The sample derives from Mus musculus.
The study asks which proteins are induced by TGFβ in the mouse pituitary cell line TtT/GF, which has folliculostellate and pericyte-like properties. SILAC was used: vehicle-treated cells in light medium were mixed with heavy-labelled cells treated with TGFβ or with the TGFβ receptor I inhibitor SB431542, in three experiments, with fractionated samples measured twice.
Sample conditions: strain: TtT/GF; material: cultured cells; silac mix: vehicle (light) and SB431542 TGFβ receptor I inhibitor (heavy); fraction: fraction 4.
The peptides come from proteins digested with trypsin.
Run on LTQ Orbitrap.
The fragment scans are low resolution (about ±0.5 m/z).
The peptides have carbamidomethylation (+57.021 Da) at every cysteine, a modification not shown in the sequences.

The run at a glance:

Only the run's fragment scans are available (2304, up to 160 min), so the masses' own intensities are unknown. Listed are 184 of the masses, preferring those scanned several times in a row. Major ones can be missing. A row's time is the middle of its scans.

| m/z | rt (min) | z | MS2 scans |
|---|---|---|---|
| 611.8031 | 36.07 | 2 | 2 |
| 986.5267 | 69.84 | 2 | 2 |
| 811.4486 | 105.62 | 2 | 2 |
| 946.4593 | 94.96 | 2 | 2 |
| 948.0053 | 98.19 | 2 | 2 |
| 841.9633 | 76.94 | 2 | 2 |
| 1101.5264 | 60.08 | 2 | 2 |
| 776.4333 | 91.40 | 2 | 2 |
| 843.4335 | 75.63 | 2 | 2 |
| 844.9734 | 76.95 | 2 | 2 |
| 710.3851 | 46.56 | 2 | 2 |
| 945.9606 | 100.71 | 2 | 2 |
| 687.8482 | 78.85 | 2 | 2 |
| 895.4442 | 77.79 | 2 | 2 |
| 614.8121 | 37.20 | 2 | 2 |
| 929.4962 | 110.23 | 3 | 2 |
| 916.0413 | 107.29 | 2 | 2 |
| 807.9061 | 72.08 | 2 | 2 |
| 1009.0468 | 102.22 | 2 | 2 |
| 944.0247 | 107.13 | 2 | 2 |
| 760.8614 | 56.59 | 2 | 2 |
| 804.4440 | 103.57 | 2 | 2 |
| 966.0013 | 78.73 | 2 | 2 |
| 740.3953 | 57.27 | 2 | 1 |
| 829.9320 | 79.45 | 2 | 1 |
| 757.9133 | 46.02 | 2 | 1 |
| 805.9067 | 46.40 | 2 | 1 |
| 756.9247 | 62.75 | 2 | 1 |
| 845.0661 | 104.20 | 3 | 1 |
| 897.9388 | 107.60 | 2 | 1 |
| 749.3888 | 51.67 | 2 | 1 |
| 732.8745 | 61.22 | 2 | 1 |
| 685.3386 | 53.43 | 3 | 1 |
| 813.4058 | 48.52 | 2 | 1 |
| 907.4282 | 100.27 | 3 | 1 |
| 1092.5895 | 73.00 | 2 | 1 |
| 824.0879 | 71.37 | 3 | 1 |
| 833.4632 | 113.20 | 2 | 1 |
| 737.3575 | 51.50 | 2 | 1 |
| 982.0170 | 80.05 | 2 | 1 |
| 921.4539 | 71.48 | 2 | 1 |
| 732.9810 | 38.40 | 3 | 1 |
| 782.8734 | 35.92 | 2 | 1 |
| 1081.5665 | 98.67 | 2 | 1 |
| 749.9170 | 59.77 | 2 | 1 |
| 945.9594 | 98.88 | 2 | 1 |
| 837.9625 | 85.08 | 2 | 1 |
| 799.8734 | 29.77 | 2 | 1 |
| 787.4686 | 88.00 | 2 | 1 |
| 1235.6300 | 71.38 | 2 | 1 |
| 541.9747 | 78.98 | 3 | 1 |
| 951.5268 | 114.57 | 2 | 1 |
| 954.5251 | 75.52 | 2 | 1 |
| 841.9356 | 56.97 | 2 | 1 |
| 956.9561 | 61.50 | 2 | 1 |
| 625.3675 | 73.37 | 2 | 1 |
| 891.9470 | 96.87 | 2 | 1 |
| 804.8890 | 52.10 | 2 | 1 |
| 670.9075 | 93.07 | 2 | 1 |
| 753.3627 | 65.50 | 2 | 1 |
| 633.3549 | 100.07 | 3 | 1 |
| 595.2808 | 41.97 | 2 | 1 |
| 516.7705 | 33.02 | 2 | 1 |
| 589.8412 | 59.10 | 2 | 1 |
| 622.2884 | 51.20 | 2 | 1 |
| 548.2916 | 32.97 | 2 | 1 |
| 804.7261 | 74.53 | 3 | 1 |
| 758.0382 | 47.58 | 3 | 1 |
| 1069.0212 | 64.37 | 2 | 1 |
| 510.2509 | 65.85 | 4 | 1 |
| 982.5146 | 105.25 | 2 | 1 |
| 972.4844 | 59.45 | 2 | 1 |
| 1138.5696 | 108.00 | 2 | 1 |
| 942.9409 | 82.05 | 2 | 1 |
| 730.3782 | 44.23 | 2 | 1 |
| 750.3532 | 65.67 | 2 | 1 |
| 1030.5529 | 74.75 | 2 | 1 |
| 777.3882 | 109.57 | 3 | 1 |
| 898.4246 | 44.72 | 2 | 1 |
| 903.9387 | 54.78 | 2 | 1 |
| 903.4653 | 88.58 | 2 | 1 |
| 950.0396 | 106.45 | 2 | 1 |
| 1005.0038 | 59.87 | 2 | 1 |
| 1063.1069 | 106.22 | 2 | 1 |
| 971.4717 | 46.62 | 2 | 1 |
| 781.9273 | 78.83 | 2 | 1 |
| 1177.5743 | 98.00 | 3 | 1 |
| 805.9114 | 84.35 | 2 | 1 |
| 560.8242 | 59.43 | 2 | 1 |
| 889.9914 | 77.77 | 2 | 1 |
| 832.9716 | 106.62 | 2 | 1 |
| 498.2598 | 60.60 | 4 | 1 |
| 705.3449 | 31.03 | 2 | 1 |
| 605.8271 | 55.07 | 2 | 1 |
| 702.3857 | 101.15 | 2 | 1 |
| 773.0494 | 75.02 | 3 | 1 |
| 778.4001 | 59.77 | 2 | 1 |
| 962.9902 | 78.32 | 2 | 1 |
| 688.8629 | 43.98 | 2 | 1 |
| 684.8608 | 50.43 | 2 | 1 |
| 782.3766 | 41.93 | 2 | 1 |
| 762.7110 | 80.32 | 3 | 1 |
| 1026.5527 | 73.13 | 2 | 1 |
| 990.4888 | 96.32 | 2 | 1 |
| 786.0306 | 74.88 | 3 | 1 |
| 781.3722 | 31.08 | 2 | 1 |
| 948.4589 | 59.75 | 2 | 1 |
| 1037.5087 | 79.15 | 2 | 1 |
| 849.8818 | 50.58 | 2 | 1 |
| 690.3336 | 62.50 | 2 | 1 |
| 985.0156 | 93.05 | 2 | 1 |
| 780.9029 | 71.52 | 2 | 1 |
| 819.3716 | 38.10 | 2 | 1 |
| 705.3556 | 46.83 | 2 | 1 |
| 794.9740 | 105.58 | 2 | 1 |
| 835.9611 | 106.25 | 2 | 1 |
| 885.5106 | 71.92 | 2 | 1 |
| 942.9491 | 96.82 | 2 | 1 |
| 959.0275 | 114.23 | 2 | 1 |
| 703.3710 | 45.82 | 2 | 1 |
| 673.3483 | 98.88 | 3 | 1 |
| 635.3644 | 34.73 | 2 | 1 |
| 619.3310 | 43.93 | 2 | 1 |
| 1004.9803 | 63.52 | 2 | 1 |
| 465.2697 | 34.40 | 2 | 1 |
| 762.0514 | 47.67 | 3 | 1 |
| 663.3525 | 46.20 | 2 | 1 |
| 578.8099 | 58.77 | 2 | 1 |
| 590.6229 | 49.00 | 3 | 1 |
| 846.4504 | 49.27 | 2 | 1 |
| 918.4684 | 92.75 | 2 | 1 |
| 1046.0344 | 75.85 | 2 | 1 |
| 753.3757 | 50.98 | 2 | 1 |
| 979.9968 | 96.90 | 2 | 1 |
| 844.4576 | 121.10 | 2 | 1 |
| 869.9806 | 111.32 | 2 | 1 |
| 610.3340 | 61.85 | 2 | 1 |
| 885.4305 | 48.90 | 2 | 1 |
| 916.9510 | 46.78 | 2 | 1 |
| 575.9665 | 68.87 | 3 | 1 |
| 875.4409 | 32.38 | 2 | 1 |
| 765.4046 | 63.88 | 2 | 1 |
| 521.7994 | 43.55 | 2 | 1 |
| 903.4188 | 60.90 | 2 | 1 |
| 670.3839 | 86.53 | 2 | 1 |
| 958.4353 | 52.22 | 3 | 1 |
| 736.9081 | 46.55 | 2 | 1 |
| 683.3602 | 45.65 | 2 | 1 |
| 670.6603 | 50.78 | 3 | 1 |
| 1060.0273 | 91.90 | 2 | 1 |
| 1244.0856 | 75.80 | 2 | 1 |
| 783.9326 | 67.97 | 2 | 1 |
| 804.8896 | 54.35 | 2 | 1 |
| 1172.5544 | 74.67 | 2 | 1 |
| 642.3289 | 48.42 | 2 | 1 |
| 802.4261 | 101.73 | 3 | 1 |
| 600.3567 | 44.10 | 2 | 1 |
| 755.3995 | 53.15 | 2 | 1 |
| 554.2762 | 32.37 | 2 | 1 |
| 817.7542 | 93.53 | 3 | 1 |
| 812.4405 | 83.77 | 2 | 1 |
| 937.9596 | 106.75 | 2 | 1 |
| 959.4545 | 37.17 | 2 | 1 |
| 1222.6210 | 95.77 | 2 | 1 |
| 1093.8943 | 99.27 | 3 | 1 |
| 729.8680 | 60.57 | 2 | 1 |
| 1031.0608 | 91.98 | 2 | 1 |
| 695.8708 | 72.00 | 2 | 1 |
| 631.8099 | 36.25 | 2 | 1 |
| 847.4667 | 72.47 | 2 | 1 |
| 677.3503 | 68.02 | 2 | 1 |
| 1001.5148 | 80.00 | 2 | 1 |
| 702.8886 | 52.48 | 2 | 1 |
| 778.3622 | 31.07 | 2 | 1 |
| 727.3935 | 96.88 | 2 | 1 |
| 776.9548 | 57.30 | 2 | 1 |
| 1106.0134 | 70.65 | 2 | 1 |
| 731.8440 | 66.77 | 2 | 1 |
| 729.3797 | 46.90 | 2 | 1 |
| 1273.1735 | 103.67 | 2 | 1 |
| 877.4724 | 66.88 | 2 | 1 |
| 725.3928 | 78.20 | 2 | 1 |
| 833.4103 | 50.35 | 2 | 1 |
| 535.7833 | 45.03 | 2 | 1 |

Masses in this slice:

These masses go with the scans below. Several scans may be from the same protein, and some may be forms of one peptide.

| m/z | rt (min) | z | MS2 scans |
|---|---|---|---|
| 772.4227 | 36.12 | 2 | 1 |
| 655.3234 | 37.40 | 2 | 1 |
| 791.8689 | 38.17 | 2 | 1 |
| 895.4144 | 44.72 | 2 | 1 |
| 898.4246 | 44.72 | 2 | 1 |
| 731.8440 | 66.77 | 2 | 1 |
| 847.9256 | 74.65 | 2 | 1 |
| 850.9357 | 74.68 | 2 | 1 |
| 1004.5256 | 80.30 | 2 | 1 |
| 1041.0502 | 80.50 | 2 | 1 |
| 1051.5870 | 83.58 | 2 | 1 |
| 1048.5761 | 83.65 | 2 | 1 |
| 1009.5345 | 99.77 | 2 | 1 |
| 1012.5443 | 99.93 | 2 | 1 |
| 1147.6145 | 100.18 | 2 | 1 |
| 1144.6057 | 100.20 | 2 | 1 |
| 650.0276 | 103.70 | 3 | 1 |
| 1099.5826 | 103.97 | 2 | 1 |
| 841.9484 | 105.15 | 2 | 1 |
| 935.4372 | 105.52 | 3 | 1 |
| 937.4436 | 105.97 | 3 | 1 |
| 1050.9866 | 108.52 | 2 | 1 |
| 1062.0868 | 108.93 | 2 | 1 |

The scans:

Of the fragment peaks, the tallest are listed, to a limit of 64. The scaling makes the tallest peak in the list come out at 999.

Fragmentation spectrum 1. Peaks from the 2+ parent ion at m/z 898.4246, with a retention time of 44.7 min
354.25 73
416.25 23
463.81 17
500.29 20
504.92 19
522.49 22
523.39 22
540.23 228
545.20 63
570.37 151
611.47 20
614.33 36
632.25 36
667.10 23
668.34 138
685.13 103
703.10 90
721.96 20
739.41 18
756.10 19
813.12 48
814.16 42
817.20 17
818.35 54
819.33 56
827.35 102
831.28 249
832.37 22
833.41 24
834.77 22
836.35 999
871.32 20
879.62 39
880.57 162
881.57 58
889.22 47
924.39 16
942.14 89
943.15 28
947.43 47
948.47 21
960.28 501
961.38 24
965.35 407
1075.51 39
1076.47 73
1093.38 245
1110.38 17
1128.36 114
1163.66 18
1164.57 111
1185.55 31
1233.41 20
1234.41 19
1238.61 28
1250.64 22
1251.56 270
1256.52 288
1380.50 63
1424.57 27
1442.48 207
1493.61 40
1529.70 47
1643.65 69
Proposed peptide: AACLESAQEPAGAWSNK[+6.0201], 99%
From: Vigilin (Hdlbp, Q8VDJ3)
Labelled peaks:
y3 354.25
y4 540.23
y6 668.34
y7 739.41
y8 836.35
y9 965.35
y10 1093.38
y11 1164.57
y12 1251.56
y13 1380.50
y14 1493.61
y15++ 827.35
b4 416.25
b5 545.20
b6 632.25
b7 703.10
b8 831.28
b9 960.28
b11 1128.36
b12 1185.55
b13 1256.52
b14 1442.48
b15 1529.70
b16 1643.65
y8-NH3 819.33
y9-H2O 947.43
y10-H2O 1075.51
y10-NH3 1076.47
b6-H2O 614.33
b7-H2O 685.13
b9-H2O 942.14
b11-H2O 1110.38
b13-H2O 1238.61
b14-H2O 1424.57
b8 isotope 832.37
b9-H2O isotope 943.15
b9 isotope 961.38

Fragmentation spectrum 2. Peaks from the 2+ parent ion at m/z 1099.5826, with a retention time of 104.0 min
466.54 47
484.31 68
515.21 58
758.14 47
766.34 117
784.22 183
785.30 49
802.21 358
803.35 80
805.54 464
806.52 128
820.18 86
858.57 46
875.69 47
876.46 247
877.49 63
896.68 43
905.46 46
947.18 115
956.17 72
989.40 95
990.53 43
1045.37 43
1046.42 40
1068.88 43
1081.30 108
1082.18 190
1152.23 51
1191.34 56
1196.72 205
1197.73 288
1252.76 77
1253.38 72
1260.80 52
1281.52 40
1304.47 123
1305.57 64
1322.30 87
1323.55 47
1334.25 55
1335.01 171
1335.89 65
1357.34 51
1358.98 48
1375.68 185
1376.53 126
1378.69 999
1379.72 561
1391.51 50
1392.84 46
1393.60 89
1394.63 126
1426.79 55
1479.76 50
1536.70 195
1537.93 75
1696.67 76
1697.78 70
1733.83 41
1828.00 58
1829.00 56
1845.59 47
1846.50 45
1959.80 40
Proposed peptide: TWTLCGTPEYLAPEIILSK[+6.0201], 99%
From: cAMP-dependent protein kinase catalytic subunit alpha (Prkaca, P05132) (or a close relative)
Labelled peaks:
y7 805.54
y8 876.46
y9 989.40
y11 1281.52
y12 1378.69
y13 1479.76
y14 1536.70
y15 1696.67
y16++ 905.46
y17++ 956.17
b7 820.18
b11 1322.30
b12 1393.60
y8-H2O 858.57
y17-H2O++ 947.18
b4-H2O 484.31
b7-H2O 802.21
b10-H2O 1191.34
b11-H2O 1304.47
b12-H2O 1375.68
b7-H2O isotope 803.35
y7 isotope 806.52
y8 isotope 877.49
y9 isotope 990.53
b11-H2O isotope 1305.57
b12-H2O isotope 1376.53
y12 isotope 1379.72
y15 isotope 1697.78

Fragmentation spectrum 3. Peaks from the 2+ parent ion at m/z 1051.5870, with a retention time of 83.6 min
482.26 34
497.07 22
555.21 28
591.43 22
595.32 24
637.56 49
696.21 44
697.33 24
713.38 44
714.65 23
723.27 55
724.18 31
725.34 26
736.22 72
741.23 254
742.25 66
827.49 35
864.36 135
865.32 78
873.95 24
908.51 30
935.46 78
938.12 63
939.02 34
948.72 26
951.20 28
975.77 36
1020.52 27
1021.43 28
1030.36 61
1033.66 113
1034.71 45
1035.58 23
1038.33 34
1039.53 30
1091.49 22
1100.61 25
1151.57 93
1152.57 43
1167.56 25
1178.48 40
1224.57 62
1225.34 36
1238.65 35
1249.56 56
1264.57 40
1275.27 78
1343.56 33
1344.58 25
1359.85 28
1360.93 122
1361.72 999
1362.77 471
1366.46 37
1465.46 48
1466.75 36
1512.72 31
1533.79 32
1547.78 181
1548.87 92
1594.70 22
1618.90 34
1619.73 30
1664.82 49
Proposed peptide: LLEQAWPLSEAQVQASVVK[+6.0201], 99%
From: Treacle protein (Tcof1, O08784)
Labelled peaks:
y7 736.22
y8 864.36
y9 935.46
y11 1151.57
y12 1264.57
y13 1361.72
y14 1547.78
y15 1618.90
y16++ 873.95
b5 555.21
b6 741.23
b10 1167.56
b11 1238.65
b15 1664.82
b6-H2O 723.27
b9-H2O 1020.52
b9-NH3 1021.43
a6 713.38
b6 isotope 742.25
y8 isotope 865.32
y11 isotope 1152.57
y13 isotope 1362.77
y14 isotope 1548.87
y15 isotope 1619.73

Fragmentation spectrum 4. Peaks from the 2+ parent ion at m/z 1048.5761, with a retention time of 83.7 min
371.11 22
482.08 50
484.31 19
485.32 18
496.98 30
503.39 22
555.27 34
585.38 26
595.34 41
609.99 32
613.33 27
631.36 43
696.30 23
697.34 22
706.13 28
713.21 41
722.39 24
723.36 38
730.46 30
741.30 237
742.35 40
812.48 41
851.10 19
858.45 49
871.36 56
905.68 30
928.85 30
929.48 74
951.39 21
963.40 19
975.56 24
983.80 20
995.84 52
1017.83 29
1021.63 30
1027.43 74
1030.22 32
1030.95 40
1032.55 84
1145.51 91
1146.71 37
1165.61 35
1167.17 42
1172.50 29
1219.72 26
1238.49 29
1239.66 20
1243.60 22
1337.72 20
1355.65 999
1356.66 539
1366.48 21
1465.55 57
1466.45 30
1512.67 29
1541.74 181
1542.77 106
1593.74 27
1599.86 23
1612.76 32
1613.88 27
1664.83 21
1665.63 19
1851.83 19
Compared with scan 3, this peptide measures about 6.02 Da lighter. Recurring here: that scan's b5, b6, b11 and b15. Moved by the same mass: scan 3's y7 to 730.46, y8 to 858.45, y9 to 929.48, y11 to 1145.51, y13 to 1355.65.
Proposed peptide: LLEQAWPLSEAQVQASVVK, 99%
From: Treacle protein (Tcof1, O08784)
Labelled peaks:
y6 631.36
y7 730.46
y8 858.45
y9 929.48
y11 1145.51
y13 1355.65
y14 1541.74
y15 1612.76
b5 555.27
b6 741.30
b8 951.39
b11 1238.49
b12 1366.48
b13 1465.55
b14 1593.74
b15 1664.83
y6-H2O 613.33
y13-H2O 1337.72
y17-H2O 1851.83
b6-H2O 723.36
b6 isotope 742.35
b11 isotope 1239.66
y13 isotope 1356.66
b13 isotope 1466.45
y14 isotope 1542.77
y15 isotope 1613.88
b15 isotope 1665.63

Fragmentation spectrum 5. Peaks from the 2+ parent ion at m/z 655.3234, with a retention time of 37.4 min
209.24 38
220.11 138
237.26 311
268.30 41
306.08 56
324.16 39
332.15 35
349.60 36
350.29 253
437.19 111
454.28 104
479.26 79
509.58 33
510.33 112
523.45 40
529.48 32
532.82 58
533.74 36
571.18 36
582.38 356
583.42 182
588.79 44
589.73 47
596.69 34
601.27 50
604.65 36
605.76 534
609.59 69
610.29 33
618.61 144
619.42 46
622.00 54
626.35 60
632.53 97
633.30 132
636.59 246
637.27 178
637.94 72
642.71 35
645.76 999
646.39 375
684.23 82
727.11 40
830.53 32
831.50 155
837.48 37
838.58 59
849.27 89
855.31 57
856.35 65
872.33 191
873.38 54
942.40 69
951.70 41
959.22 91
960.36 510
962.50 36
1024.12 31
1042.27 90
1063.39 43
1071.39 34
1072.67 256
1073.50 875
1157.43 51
Proposed peptide: VHIEFTEGEDK[+6.0201], 99%
From: Vigilin (Hdlbp, Q8VDJ3)
Labelled peaks:
y2 268.30
y4 454.28
y6 684.23
y7 831.50
y8 960.36
y9 1073.50
y10++ 605.76
b2 237.26
b3 350.29
b4 479.26
b5 626.35
b7 856.35
b10 1157.43
y4-NH3 437.19
y8-H2O 942.40
b2-NH3 220.11
b3-H2O 332.15
b7-H2O 838.58
a2 209.24
parent-H2O++ 646.39

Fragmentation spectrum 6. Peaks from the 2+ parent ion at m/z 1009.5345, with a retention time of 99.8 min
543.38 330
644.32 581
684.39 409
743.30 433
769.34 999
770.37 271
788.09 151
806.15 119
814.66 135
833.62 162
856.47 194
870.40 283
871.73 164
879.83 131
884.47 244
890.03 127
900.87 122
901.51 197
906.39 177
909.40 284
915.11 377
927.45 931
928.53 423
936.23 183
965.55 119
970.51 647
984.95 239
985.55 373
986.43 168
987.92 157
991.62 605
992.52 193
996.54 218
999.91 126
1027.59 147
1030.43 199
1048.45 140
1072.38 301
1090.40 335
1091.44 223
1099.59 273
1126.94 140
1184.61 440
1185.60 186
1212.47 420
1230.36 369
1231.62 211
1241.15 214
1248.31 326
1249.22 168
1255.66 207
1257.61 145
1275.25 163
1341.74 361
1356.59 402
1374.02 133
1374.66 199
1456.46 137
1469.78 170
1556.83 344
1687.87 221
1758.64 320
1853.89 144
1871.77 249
Proposed peptide: GTVGFSGAELENLVNQAALK, 99%
From: ATP-dependent zinc metalloprotease YME1L1 (Yme1l1, O88967)
Labelled peaks:
y6 644.32
y7 743.30
y8 856.47
y9 970.51
y10 1099.59
y11 1212.47
y12 1341.74
y14 1469.78
y15 1556.83
b11 1048.45
b14 1374.66
b17 1687.87
b19 1871.77
b11-H2O 1030.43
b13-H2O 1257.61
b14-H2O 1356.59
b19-H2O 1853.89

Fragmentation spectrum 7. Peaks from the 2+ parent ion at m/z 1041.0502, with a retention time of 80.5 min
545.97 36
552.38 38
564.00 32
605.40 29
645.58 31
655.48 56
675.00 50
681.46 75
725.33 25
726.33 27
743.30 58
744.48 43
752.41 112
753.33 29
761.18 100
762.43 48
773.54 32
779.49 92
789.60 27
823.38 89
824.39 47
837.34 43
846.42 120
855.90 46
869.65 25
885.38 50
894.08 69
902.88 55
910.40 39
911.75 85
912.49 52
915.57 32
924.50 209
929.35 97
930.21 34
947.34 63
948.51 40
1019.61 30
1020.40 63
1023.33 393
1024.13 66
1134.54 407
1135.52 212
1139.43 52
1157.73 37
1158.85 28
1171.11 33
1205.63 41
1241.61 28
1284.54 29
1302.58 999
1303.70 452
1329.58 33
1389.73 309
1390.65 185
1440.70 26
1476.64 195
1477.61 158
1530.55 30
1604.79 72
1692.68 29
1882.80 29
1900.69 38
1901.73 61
Proposed peptide: YLLSQSSPAPLTAAEEELR[+6.0201], 99%
From: Twinfilin-1 (Twf1, Q91YR1)
Labelled peaks:
y4 552.38
y5 681.46
y6 752.41
y7 823.38
y8 924.50
y10 1134.54
y11 1205.63
y12 1302.58
y13 1389.73
y14 1476.64
y15 1604.79
y16++ 846.42
b5 605.40
b7 779.49
b9 947.34
b11 1157.73
b13 1329.58
y9-H2O 1019.61
y9-NH3 1020.40
y12-H2O 1284.54
b7-H2O 761.18
b7-NH3 762.43
b9-H2O 929.35
b11-H2O 1139.43
b12-NH3 1241.61
b18-H2O 1882.80
y6 isotope 753.33
y7 isotope 824.39
b9-H2O isotope 930.21
b9 isotope 948.51
y10 isotope 1135.52
b11 isotope 1158.85
y12 isotope 1303.70
y13 isotope 1390.65
y14 isotope 1477.61

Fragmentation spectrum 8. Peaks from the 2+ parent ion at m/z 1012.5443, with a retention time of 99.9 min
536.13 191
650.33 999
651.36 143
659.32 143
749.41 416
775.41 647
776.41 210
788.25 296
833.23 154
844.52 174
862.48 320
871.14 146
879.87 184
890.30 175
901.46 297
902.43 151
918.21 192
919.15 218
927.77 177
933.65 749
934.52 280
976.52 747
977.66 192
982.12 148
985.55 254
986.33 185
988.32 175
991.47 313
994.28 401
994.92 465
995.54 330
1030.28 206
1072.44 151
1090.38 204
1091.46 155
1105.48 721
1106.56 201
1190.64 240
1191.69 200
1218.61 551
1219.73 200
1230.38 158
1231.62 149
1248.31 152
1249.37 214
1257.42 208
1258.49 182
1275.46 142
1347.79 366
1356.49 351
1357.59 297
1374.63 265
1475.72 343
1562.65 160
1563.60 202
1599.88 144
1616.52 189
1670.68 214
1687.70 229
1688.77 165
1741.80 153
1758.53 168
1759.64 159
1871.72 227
Relative to scan 6, the neutral mass is about 6.02 Da heavier. Recurring here: scan 6's b14 and b17. Shifted by that mass: that scan's y6 to 650.33, y7 to 749.41, y8 to 862.48, y9 to 976.52, y10 to 1105.48.
Proposed peptide: GTVGFSGAELENLVNQAALK[+6.0201], 99%
From: ATP-dependent zinc metalloprotease YME1L1 (Yme1l1, O88967)
Labelled peaks:
y5 536.13
y6 650.33
y7 749.41
y8 862.48
y9 976.52
y10 1105.48
y11 1218.61
y12 1347.79
y14 1475.72
y15 1562.65
y18++ 933.65
b13 1275.46
b14 1374.63
b17 1687.70
y8-H2O 844.52
b8-H2O 659.32
b9-H2O 788.25
b10-H2O 901.46
b17-NH3 1670.68
b18-NH3 1741.80
y6 isotope 651.36
b10-H2O isotope 902.43
y9 isotope 977.66
y10 isotope 1106.56
y11 isotope 1219.73
b17 isotope 1688.77

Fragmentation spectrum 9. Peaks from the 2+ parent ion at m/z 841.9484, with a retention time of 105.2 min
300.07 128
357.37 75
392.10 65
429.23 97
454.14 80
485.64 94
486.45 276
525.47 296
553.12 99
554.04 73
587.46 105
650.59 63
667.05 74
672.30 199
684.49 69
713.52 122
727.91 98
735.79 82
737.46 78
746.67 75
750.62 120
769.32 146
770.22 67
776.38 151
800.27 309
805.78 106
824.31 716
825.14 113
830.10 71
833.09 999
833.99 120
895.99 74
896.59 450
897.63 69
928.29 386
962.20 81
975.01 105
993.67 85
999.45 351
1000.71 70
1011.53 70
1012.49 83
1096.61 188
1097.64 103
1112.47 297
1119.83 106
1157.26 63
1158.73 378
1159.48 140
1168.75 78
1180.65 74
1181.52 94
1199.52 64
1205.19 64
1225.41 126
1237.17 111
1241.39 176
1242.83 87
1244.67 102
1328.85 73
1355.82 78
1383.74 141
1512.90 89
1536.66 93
Proposed peptide: QSILELAQQWGEFK[+6.0201], 99%
From: Branched-chain-amino-acid aminotransferase, cytosolic (Bcat1, P24288)
Labelled peaks:
y2 300.07
y3 429.23
y5 672.30
y6 800.27
y7 928.29
y8 999.45
y9 1112.47
y10 1241.39
b6 684.49
b9 1011.53
b12 1383.74
y13-H2O 1536.66
b5-H2O 553.12
b7-H2O 737.46
b10-NH3 1180.65
parent-H2O++ 833.09

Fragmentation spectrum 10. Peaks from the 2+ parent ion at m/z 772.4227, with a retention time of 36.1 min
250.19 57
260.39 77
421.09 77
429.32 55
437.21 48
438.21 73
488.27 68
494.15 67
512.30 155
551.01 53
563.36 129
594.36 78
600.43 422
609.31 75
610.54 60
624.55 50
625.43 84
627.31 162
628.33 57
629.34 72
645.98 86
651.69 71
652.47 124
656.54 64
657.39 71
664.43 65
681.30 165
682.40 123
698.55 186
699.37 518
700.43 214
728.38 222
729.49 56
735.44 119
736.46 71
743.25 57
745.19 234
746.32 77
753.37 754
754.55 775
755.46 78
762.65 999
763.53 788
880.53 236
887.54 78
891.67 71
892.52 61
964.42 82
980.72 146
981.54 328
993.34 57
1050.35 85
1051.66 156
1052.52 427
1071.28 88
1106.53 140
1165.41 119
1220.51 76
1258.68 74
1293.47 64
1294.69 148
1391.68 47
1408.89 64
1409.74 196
Proposed peptide: K[+6.0201]DEIATVETINNGK[+6.0201], 99%
From: 4-trimethylaminobutyraldehyde dehydrogenase (Aldh9a1, Q9JLJ2)
Labelled peaks:
y4 438.21
y6 652.47
y8 880.53
y9 981.54
y10 1052.52
y12 1294.69
y13 1409.74
b2 250.19
b5 563.36
b6 664.43
b8 892.52
b10 1106.53
y9-NH3 964.42
a7 735.44

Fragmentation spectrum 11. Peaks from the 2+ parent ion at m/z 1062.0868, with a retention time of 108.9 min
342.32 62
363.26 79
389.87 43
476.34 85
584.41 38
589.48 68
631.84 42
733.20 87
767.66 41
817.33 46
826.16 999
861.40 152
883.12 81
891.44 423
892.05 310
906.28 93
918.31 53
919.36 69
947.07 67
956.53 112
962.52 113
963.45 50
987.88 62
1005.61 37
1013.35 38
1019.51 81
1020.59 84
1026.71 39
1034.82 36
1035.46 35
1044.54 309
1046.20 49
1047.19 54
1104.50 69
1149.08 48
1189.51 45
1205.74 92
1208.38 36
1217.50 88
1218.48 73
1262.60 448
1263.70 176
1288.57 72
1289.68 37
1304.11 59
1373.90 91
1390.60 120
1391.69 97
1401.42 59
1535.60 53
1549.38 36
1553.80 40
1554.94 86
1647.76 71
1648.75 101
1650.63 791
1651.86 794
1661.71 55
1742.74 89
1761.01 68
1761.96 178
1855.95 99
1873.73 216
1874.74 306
Proposed peptide: VLEMPYQGGELSMVILLPK[+6.0201], 99%
From: Leukocyte elastase inhibitor A (Serpinb1a, Q9D154)
Labelled peaks:
y3 363.26
y4 476.34
y5 589.48
y8 906.28
y9 1019.51
y11 1205.74
y12 1262.60
y12++ 631.84
y13 1390.60
y14 1553.80
y15 1650.63
y15++ 826.16
y16++ 891.44
b6 733.20
b7 861.40
b8 918.31
b10 1104.50
b11 1217.50
b15 1647.76
b17 1873.73
y14-H2O 1535.60
b16-H2O 1742.74
b17-H2O 1855.95
a11 1189.51
b11 isotope 1218.48
y12 isotope 1263.70
y13 isotope 1391.69
b17 isotope 1874.74

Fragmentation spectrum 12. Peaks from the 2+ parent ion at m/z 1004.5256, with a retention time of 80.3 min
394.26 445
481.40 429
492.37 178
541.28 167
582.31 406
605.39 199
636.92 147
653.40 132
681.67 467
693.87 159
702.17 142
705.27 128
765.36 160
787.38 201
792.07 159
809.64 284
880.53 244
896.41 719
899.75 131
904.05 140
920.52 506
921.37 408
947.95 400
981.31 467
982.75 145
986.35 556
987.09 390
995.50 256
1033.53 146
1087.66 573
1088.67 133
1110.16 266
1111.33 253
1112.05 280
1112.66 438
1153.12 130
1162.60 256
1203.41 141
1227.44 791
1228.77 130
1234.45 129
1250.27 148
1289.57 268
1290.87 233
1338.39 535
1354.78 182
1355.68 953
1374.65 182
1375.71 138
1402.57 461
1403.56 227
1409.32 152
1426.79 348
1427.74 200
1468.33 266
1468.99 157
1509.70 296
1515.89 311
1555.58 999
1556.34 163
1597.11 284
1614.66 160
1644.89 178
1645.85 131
Proposed peptide: IPEISIQDMTAQVTSPSGK[+6.0201], 99%
From: Filamin-A (Flna, Q8BTM8)
Labelled peaks:
y4 394.26
y5 481.40
y6 582.31
y7 681.67
y8 809.64
y9 880.53
y10 981.31
y11 1112.66
y12 1227.44
y13 1355.68
y14 1468.99
y15 1555.58
y17++ 899.75
y18++ 947.95
b6 653.40
b8 896.41
b13 1426.79
b15 1614.66
b14-H2O 1509.70
parent-H2O++ 995.50
b13 isotope 1427.74

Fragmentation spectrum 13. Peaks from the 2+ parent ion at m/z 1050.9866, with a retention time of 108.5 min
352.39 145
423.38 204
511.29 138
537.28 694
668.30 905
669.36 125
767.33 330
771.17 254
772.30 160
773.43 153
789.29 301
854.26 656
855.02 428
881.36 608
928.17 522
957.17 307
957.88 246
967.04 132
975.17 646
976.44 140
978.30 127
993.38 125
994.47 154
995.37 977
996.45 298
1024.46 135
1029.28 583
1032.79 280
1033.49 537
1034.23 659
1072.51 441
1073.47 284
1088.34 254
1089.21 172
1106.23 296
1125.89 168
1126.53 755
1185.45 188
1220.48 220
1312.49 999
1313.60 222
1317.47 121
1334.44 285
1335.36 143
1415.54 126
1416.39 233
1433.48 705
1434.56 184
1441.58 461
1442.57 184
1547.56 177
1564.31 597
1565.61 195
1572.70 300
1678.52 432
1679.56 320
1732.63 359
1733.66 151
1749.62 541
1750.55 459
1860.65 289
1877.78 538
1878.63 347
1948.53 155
Proposed peptide: SVNEVMEWMNNVMNAQAK[+6.0201], 99%
From: Heat shock protein 105 kDa (Hsph1, Q61699)
Labelled peaks:
y5 537.28
y6 668.30
y7 767.33
y8 881.36
y9 995.37
y10 1126.53
y11 1312.49
y12 1441.58
y13 1572.70
y16++ 957.88
b7 789.29
b8 975.17
b9 1106.23
b10 1220.48
b11 1334.44
b12 1433.48
b14 1678.52
b15 1749.62
b16 1877.78
y9-NH3 978.30
b5-H2O 511.29
b7-H2O 771.17
b9-H2O 1088.34
b11-NH3 1317.47
b12-H2O 1415.54
b13-NH3 1547.56
b15-NH3 1732.63
b16-NH3 1860.65
y6 isotope 669.36
y9 isotope 996.45
b9-H2O isotope 1089.21
y11 isotope 1313.60
b11 isotope 1335.36
b12 isotope 1434.56
y12 isotope 1442.57
b14 isotope 1679.56
b15-NH3 isotope 1733.66
b15 isotope 1750.55
b16 isotope 1878.63

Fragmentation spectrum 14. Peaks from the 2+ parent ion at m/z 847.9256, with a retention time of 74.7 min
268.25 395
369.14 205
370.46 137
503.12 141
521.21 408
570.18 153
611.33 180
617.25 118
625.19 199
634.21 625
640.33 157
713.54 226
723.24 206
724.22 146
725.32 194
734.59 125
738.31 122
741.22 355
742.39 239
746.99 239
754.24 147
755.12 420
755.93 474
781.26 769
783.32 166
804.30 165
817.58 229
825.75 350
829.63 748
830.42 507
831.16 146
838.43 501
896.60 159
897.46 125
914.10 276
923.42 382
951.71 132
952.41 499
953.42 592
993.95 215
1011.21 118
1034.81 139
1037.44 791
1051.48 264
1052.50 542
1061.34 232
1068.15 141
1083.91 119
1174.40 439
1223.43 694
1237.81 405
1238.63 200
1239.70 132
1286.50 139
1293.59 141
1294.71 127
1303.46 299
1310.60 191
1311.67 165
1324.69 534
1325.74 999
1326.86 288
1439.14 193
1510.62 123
Proposed peptide: ALAESWNAAFLESSAK, 99%
From: GTP-binding protein Rheb (Rheb, Q921J2)
Labelled peaks:
y5 521.21
y6 634.21
y7 781.26
y9 923.42
y10 1037.44
y11 1223.43
y12 1310.60
y14 1510.62
y14++ 755.93
b10 1061.34
b11 1174.40
b12 1303.46
y5-H2O 503.12
y6-NH3 617.25
b7-H2O 754.24
b7-NH3 755.12
b12-NH3 1286.50
y12 isotope 1311.67

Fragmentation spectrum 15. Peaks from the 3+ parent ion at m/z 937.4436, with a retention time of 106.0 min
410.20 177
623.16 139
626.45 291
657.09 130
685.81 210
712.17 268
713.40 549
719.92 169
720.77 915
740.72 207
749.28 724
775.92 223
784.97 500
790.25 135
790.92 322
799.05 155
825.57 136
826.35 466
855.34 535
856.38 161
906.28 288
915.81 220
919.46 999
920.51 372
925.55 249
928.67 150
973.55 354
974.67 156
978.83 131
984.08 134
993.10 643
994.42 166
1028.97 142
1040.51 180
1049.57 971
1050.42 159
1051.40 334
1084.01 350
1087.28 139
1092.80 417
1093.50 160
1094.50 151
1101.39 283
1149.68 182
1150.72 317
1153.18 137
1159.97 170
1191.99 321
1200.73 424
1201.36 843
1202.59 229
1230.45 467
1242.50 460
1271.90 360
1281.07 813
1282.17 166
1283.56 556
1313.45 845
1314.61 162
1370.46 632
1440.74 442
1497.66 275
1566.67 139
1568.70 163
Proposed peptide: AIHMALDCCGIAGPLEQFISDTCPK[+6.0201], 99%
From: CD9 antigen (Cd9, P40240)
Labelled peaks:
y3 410.20
y5 626.45
y6 713.40
y7 826.35
y8 973.55
y10 1230.45
y12 1440.74
y12++ 720.77
y13 1497.66
y13++ 749.28
y14 1568.70
y14++ 784.97
y19++ 1087.28
b11 1242.50
b12++ 657.09
b13++ 685.81
b15++ 790.92
b16++ 855.34
b17++ 919.46
b18++ 993.10
b19++ 1049.57
b20++ 1092.80
b21++ 1150.72
b22++ 1201.36
b23++ 1281.07
y14-H2O++ 775.92
b18-H2O++ 984.08
b19-H2O++ 1040.51
y9 or a10 1101.39
b12 or y23++ 1313.45
b13 or y24++ 1370.46
y8 isotope 974.67

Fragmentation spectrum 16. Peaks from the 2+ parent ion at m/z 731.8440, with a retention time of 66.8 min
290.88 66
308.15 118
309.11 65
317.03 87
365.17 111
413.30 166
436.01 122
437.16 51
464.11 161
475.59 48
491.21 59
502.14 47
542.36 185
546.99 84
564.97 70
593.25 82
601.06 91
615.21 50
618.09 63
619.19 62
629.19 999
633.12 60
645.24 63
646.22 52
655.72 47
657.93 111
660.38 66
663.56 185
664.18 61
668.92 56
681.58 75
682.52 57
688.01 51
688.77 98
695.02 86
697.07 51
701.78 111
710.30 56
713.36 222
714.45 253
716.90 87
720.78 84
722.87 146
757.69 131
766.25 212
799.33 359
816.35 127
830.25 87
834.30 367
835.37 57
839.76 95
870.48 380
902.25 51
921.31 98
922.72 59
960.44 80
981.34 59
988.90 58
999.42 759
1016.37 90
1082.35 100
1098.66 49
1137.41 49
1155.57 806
Proposed peptide: FCGVEAAVSEMTR[+6.0201], 99%
From: Phosphoserine phosphatase (Psph, Q99LS3)
Labelled peaks:
y3 413.30
y4 542.36
y5 629.19
y7 799.33
y8 870.48
y9 999.42
y10 1098.66
y11 1155.57
b2 308.15
b3 365.17
b4 464.11
b5 593.25
b6 664.18
b8 834.30
b9 921.31
y6-H2O 710.30
y9-H2O 981.34
y11-H2O 1137.41
b8-H2O 816.35
y8++ or a4 436.01
parent-H2O++ 722.87
b8 isotope 835.37

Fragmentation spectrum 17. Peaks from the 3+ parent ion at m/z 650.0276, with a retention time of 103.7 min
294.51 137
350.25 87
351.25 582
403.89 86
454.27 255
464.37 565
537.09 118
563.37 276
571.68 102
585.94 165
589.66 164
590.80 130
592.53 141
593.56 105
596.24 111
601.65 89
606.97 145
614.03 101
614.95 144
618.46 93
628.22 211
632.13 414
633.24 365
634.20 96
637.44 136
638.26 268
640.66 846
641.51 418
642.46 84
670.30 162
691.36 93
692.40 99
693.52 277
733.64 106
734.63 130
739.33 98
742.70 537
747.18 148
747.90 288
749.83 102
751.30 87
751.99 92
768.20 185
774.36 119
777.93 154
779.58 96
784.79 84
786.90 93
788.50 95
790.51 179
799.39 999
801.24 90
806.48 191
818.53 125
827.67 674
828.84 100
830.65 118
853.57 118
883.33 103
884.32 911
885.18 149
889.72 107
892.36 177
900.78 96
Proposed peptide: LNIISNLDCVNEVIGIR[+6.0201], 99%
From: Serine/threonine-protein phosphatase 2A 65 kDa regulatory subunit A alpha isoform (Ppp2r1a, Q76MZ3) (or a close relative)
Labelled peaks:
y3 351.25
y4 464.37
y5 563.37
y6 692.40
y7 806.48
y13++ 747.90
b4 454.27
b12++ 693.52
b13++ 742.70
b14++ 799.39
b15++ 827.67
b16++ 884.32
y7-H2O 788.50

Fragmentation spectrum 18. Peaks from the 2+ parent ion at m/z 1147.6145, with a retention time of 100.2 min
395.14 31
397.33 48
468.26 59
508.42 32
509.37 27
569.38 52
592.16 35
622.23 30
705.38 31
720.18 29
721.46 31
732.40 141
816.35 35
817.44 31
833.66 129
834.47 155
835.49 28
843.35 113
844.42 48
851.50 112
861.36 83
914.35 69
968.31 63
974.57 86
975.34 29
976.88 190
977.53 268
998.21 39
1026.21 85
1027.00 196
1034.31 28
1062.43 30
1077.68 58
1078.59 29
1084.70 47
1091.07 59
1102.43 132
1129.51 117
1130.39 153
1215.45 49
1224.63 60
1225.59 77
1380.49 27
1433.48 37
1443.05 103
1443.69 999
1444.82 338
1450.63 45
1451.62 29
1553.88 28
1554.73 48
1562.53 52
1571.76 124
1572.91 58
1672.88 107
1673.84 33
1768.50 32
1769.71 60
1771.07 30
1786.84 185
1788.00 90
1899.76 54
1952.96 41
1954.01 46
Proposed peptide: IPALLNTQPMLQLEYTATDR[+6.0201], 99%
From: Fatty acid synthase (Fasn, P19096)
Labelled peaks:
y3 397.33
y4 468.26
y5 569.38
y6 732.40
y7 861.36
y8 974.57
y9 1102.43
y12 1443.69
y13 1571.76
y14 1672.88
y15 1786.84
y19++ 1091.07
b4 395.14
b5 508.42
b6 622.23
b8 851.50
y7-H2O 843.35
y13-H2O 1553.88
y13-NH3 1554.73
b7-H2O 705.38
b8-NH3 834.47
b8-NH3 isotope 835.49
y12 isotope 1444.82
y13 isotope 1572.91
y14 isotope 1673.84
y15 isotope 1788.00

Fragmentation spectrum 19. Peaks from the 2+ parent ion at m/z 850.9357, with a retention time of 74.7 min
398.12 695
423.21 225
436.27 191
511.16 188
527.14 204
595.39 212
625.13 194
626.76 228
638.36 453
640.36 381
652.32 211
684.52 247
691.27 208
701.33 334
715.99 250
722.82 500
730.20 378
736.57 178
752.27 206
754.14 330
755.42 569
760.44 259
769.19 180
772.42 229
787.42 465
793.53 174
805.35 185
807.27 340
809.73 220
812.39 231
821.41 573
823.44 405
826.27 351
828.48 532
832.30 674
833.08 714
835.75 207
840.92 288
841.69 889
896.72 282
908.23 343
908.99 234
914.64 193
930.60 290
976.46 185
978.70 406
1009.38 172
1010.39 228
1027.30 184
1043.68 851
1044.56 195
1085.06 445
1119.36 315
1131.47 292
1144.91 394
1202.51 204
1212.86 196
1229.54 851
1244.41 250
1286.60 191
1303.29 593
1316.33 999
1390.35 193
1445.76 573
Against scan 14, the neutral mass is about 6.02 Da heavier. Moved by the same mass: that scan's y5 to 527.14, y6 to 640.36, y7 to 787.42, y10 to 1043.68, y11 to 1229.54.
Proposed peptide: ALAESWNAAFLESSAK[+6.0201], 99%
From: GTP-binding protein Rheb (Rheb, Q921J2)
Labelled peaks:
y4 398.12
y5 527.14
y6 640.36
y7 787.42
y10 1043.68
y11 1229.54
y12 1316.33
y13 1445.76
b7 772.42
b9 914.64
b12-NH3 1286.60
parent-H2O++ 841.69
y10 isotope 1044.56

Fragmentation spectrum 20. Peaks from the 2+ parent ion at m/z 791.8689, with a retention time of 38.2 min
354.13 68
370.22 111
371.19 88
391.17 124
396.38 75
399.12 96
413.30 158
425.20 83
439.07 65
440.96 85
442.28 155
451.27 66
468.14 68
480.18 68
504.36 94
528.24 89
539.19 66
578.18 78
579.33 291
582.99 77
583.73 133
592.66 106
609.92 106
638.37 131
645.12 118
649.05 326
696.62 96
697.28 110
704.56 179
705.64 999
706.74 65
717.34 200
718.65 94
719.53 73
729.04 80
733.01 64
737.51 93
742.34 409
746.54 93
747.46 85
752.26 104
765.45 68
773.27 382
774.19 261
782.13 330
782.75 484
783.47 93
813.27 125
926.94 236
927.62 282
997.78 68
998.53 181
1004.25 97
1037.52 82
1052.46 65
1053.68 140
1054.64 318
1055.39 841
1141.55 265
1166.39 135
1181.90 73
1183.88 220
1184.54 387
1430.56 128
Proposed peptide: GDLLEGANAYHCEK[+6.0201], 99%
From: Ubiquitin carboxyl-terminal hydrolase 9X (Usp9x, P70398) (or a close relative)
Labelled peaks:
y3 442.28
y4 579.33
y5 742.34
y6 813.27
y7 927.62
y8 998.53
y9 1055.39
y10 1184.54
y12++ 705.64
b4 399.12
b5 528.24
b11 1141.55
b13 1430.56
y3-NH3 425.20
y9-H2O 1037.52
b7-H2O 638.37
b8-H2O 752.26
parent-H2O++ 782.75

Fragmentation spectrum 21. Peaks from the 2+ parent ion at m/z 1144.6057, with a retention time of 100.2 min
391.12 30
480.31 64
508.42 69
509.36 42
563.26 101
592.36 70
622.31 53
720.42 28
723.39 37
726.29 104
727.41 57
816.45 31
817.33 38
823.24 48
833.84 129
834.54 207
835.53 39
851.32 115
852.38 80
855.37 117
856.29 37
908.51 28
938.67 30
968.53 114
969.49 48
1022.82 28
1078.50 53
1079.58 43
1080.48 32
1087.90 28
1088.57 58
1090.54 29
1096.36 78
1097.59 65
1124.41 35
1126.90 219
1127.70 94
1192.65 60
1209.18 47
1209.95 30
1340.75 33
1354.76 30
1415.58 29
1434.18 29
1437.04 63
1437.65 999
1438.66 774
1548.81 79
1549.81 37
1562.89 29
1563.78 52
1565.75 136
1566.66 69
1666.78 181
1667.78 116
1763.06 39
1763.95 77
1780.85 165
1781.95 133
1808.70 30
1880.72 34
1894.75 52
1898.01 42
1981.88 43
Compared with scan 18, this peptide measures about 6.02 Da lighter. Shared peaks include scan 18's b5, b6 and b8. Moved by the same mass: scan 18's y3 to 391.12, y5 to 563.26, y6 to 726.29, y7 to 855.37, y8 to 968.53.
Proposed peptide: IPALLNTQPMLQLEYTATDR, 99%
From: Fatty acid synthase (Fasn, P19096)
Labelled peaks:
y3 391.12
y5 563.26
y6 726.29
y7 855.37
y8 968.53
y9 1096.36
y11 1340.75
y12 1437.65
y13 1565.75
y14 1666.78
y14++ 833.84
y15 1780.85
b5 508.42
b6 622.31
b7 723.39
b8 851.32
b11 1192.65
b14 1562.89
b17 1898.01
y9-H2O 1078.50
y13-NH3 1548.81
b8-NH3 834.54
a5 480.31
y6 isotope 727.41
b8-NH3 isotope 835.53
b8 isotope 852.38
y7 isotope 856.29
y8 isotope 969.49
y12 isotope 1438.66
y13-NH3 isotope 1549.81
y13 isotope 1566.66
y14 isotope 1667.78
y15 isotope 1781.95

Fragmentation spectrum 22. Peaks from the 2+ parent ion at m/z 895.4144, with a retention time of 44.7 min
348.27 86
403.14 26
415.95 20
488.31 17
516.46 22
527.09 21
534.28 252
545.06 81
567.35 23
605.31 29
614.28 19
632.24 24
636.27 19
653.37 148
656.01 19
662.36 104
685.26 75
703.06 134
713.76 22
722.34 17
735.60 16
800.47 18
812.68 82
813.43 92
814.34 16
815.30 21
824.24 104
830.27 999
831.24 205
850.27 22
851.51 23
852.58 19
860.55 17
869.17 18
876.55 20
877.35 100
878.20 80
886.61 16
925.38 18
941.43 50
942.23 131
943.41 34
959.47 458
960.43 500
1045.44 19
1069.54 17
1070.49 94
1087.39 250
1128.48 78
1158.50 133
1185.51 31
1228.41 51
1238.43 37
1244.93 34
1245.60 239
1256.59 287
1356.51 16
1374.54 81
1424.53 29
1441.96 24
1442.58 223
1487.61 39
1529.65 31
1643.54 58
Relative to scan 1, the neutral mass is about 6.02 Da lighter. The peaks in common include scan 1's b7, b9, b11, b12, b13, b14, b15 and b16. Moved by the same mass: that scan's y3 to 348.27, y4 to 534.28, y6 to 662.36, y8 to 830.27, y9 to 959.47.
Proposed peptide: AACLESAQEPAGAWSNK, 99%
From: Vigilin (Hdlbp, Q8VDJ3)
Labelled peaks:
y3 348.27
y4 534.28
y5 605.31
y6 662.36
y8 830.27
y9 959.47
y10 1087.39
y11 1158.50
y12 1245.60
y13 1374.54
y14 1487.61
y15++ 824.24
b5 545.06
b6 632.24
b7 703.06
b9 960.43
b11 1128.48
b12 1185.51
b13 1256.59
b14 1442.58
b15 1529.65
b16 1643.54
y9-H2O 941.43
y10-NH3 1070.49
y15-H2O++ 815.30
b5-H2O 527.09
b6-H2O 614.28
b7-H2O 685.26
b13-H2O 1238.43
b14-H2O 1424.53
b8-H2O or y8-NH3 813.43
b9-H2O or y9-NH3 942.23

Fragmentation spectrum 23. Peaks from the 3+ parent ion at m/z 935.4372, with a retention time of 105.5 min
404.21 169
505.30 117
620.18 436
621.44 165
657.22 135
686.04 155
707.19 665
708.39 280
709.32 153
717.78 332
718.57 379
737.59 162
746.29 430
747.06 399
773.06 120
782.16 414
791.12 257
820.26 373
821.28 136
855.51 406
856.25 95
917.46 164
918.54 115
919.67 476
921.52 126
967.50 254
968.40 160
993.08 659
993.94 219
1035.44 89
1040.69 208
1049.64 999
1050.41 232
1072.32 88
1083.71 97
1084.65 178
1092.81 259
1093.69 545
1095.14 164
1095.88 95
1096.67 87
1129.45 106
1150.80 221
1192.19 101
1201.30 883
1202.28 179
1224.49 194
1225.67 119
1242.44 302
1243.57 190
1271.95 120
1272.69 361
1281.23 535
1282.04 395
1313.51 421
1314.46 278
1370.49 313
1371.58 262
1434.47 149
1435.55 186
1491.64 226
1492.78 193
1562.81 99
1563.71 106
Relative to scan 15, this peptide measures about 6.02 Da lighter. The peaks in common include that scan's b16++, b17++, b18++, b19++, b20++, b21++, b22++ and b23++. Shifted by that mass: scan 15's y3 to 404.21, y5 to 620.18, y6 to 707.19, y7 to 820.26, y8 to 967.50.
Proposed peptide: AIHMALDCCGIAGPLEQFISDTCPK, 99%
From: CD9 antigen (Cd9, P40240)
Labelled peaks:
y3 404.21
y4 505.30
y5 620.18
y6 707.19
y7 820.26
y8 967.50
y10 1224.49
y12 1434.47
y12++ 717.78
y13 1491.64
y13++ 746.29
y14++ 782.16
b9 1072.32
b10 1129.45
b11 1242.44
b12 1313.51
b12++ 657.22
b13 1370.49
b13++ 686.04
b15++ 791.12
b16++ 855.51
b17++ 919.67
b18++ 993.08
b19++ 1049.64
b20++ 1092.81
b21++ 1150.80
b22++ 1201.30
b23++ 1281.23
b22-H2O++ 1192.19
b23-H2O++ 1271.95
y19++ or b20-NH3++ 1084.65
y7 isotope 821.28
y8 isotope 968.40
y10 isotope 1225.67
b11 isotope 1243.57
b12 isotope 1314.46
b13 isotope 1371.58
y13 isotope 1492.78

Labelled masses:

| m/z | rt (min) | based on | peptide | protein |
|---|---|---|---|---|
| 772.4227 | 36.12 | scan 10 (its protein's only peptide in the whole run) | K[+6.0201]DEIATVETINNGK[+6.0201] | Aldh9a1 (rests on one peptide) |
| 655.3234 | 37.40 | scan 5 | VHIEFTEGEDK[+6.0201] | Hdlbp |
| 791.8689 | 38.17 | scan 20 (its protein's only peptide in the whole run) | GDLLEGANAYHCEK[+6.0201] | Usp9x (or a close relative) (rests on one peptide) |
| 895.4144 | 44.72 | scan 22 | AACLESAQEPAGAWSNK | Hdlbp |
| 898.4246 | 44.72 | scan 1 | AACLESAQEPAGAWSNK[+6.0201] | Hdlbp |
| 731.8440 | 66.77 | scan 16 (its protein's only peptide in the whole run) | FCGVEAAVSEMTR[+6.0201] | Psph (rests on one peptide) |
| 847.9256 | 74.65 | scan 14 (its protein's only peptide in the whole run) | ALAESWNAAFLESSAK | Rheb (rests on one peptide) |
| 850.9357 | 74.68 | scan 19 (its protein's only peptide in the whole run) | ALAESWNAAFLESSAK[+6.0201] | Rheb (rests on one peptide) |
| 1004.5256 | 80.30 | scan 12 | IPEISIQDMTAQVTSPSGK[+6.0201] | Flna |
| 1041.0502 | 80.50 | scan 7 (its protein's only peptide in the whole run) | YLLSQSSPAPLTAAEEELR[+6.0201] | Twf1 (rests on one peptide) |
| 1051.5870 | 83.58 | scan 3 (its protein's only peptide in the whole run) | LLEQAWPLSEAQVQASVVK[+6.0201] | Tcof1 (rests on one peptide) |
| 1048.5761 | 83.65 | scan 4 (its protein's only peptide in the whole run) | LLEQAWPLSEAQVQASVVK | Tcof1 (rests on one peptide) |
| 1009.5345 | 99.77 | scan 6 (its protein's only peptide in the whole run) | GTVGFSGAELENLVNQAALK | Yme1l1 (rests on one peptide) |
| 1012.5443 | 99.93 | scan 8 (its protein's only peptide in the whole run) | GTVGFSGAELENLVNQAALK[+6.0201] | Yme1l1 (rests on one peptide) |
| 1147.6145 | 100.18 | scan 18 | IPALLNTQPMLQLEYTATDR[+6.0201] | Fasn |
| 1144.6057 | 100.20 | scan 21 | IPALLNTQPMLQLEYTATDR | Fasn |
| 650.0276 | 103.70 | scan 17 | LNIISNLDCVNEVIGIR[+6.0201] | Ppp2r1a (or a close relative) |
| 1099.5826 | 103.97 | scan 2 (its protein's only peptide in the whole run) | TWTLCGTPEYLAPEIILSK[+6.0201] | Prkaca (or a close relative) (rests on one peptide) |
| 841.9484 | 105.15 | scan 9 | QSILELAQQWGEFK[+6.0201] | Bcat1 |
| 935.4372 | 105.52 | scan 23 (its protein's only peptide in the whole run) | AIHMALDCCGIAGPLEQFISDTCPK | Cd9 (rests on one peptide) |
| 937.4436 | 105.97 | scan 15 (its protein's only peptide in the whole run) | AIHMALDCCGIAGPLEQFISDTCPK[+6.0201] | Cd9 (rests on one peptide) |
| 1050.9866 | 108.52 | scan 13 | SVNEVMEWMNNVMNAQAK[+6.0201] | Hsph1 |
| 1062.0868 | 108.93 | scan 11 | VLEMPYQGGELSMVILLPK[+6.0201] | Serpinb1a |

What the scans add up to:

- Scans 1, 5 and 22: 2 peptides of Vigilin (Hdlbp, Q8VDJ3). These scans cover residues 51-67 and 397-407 of its 1268 residues.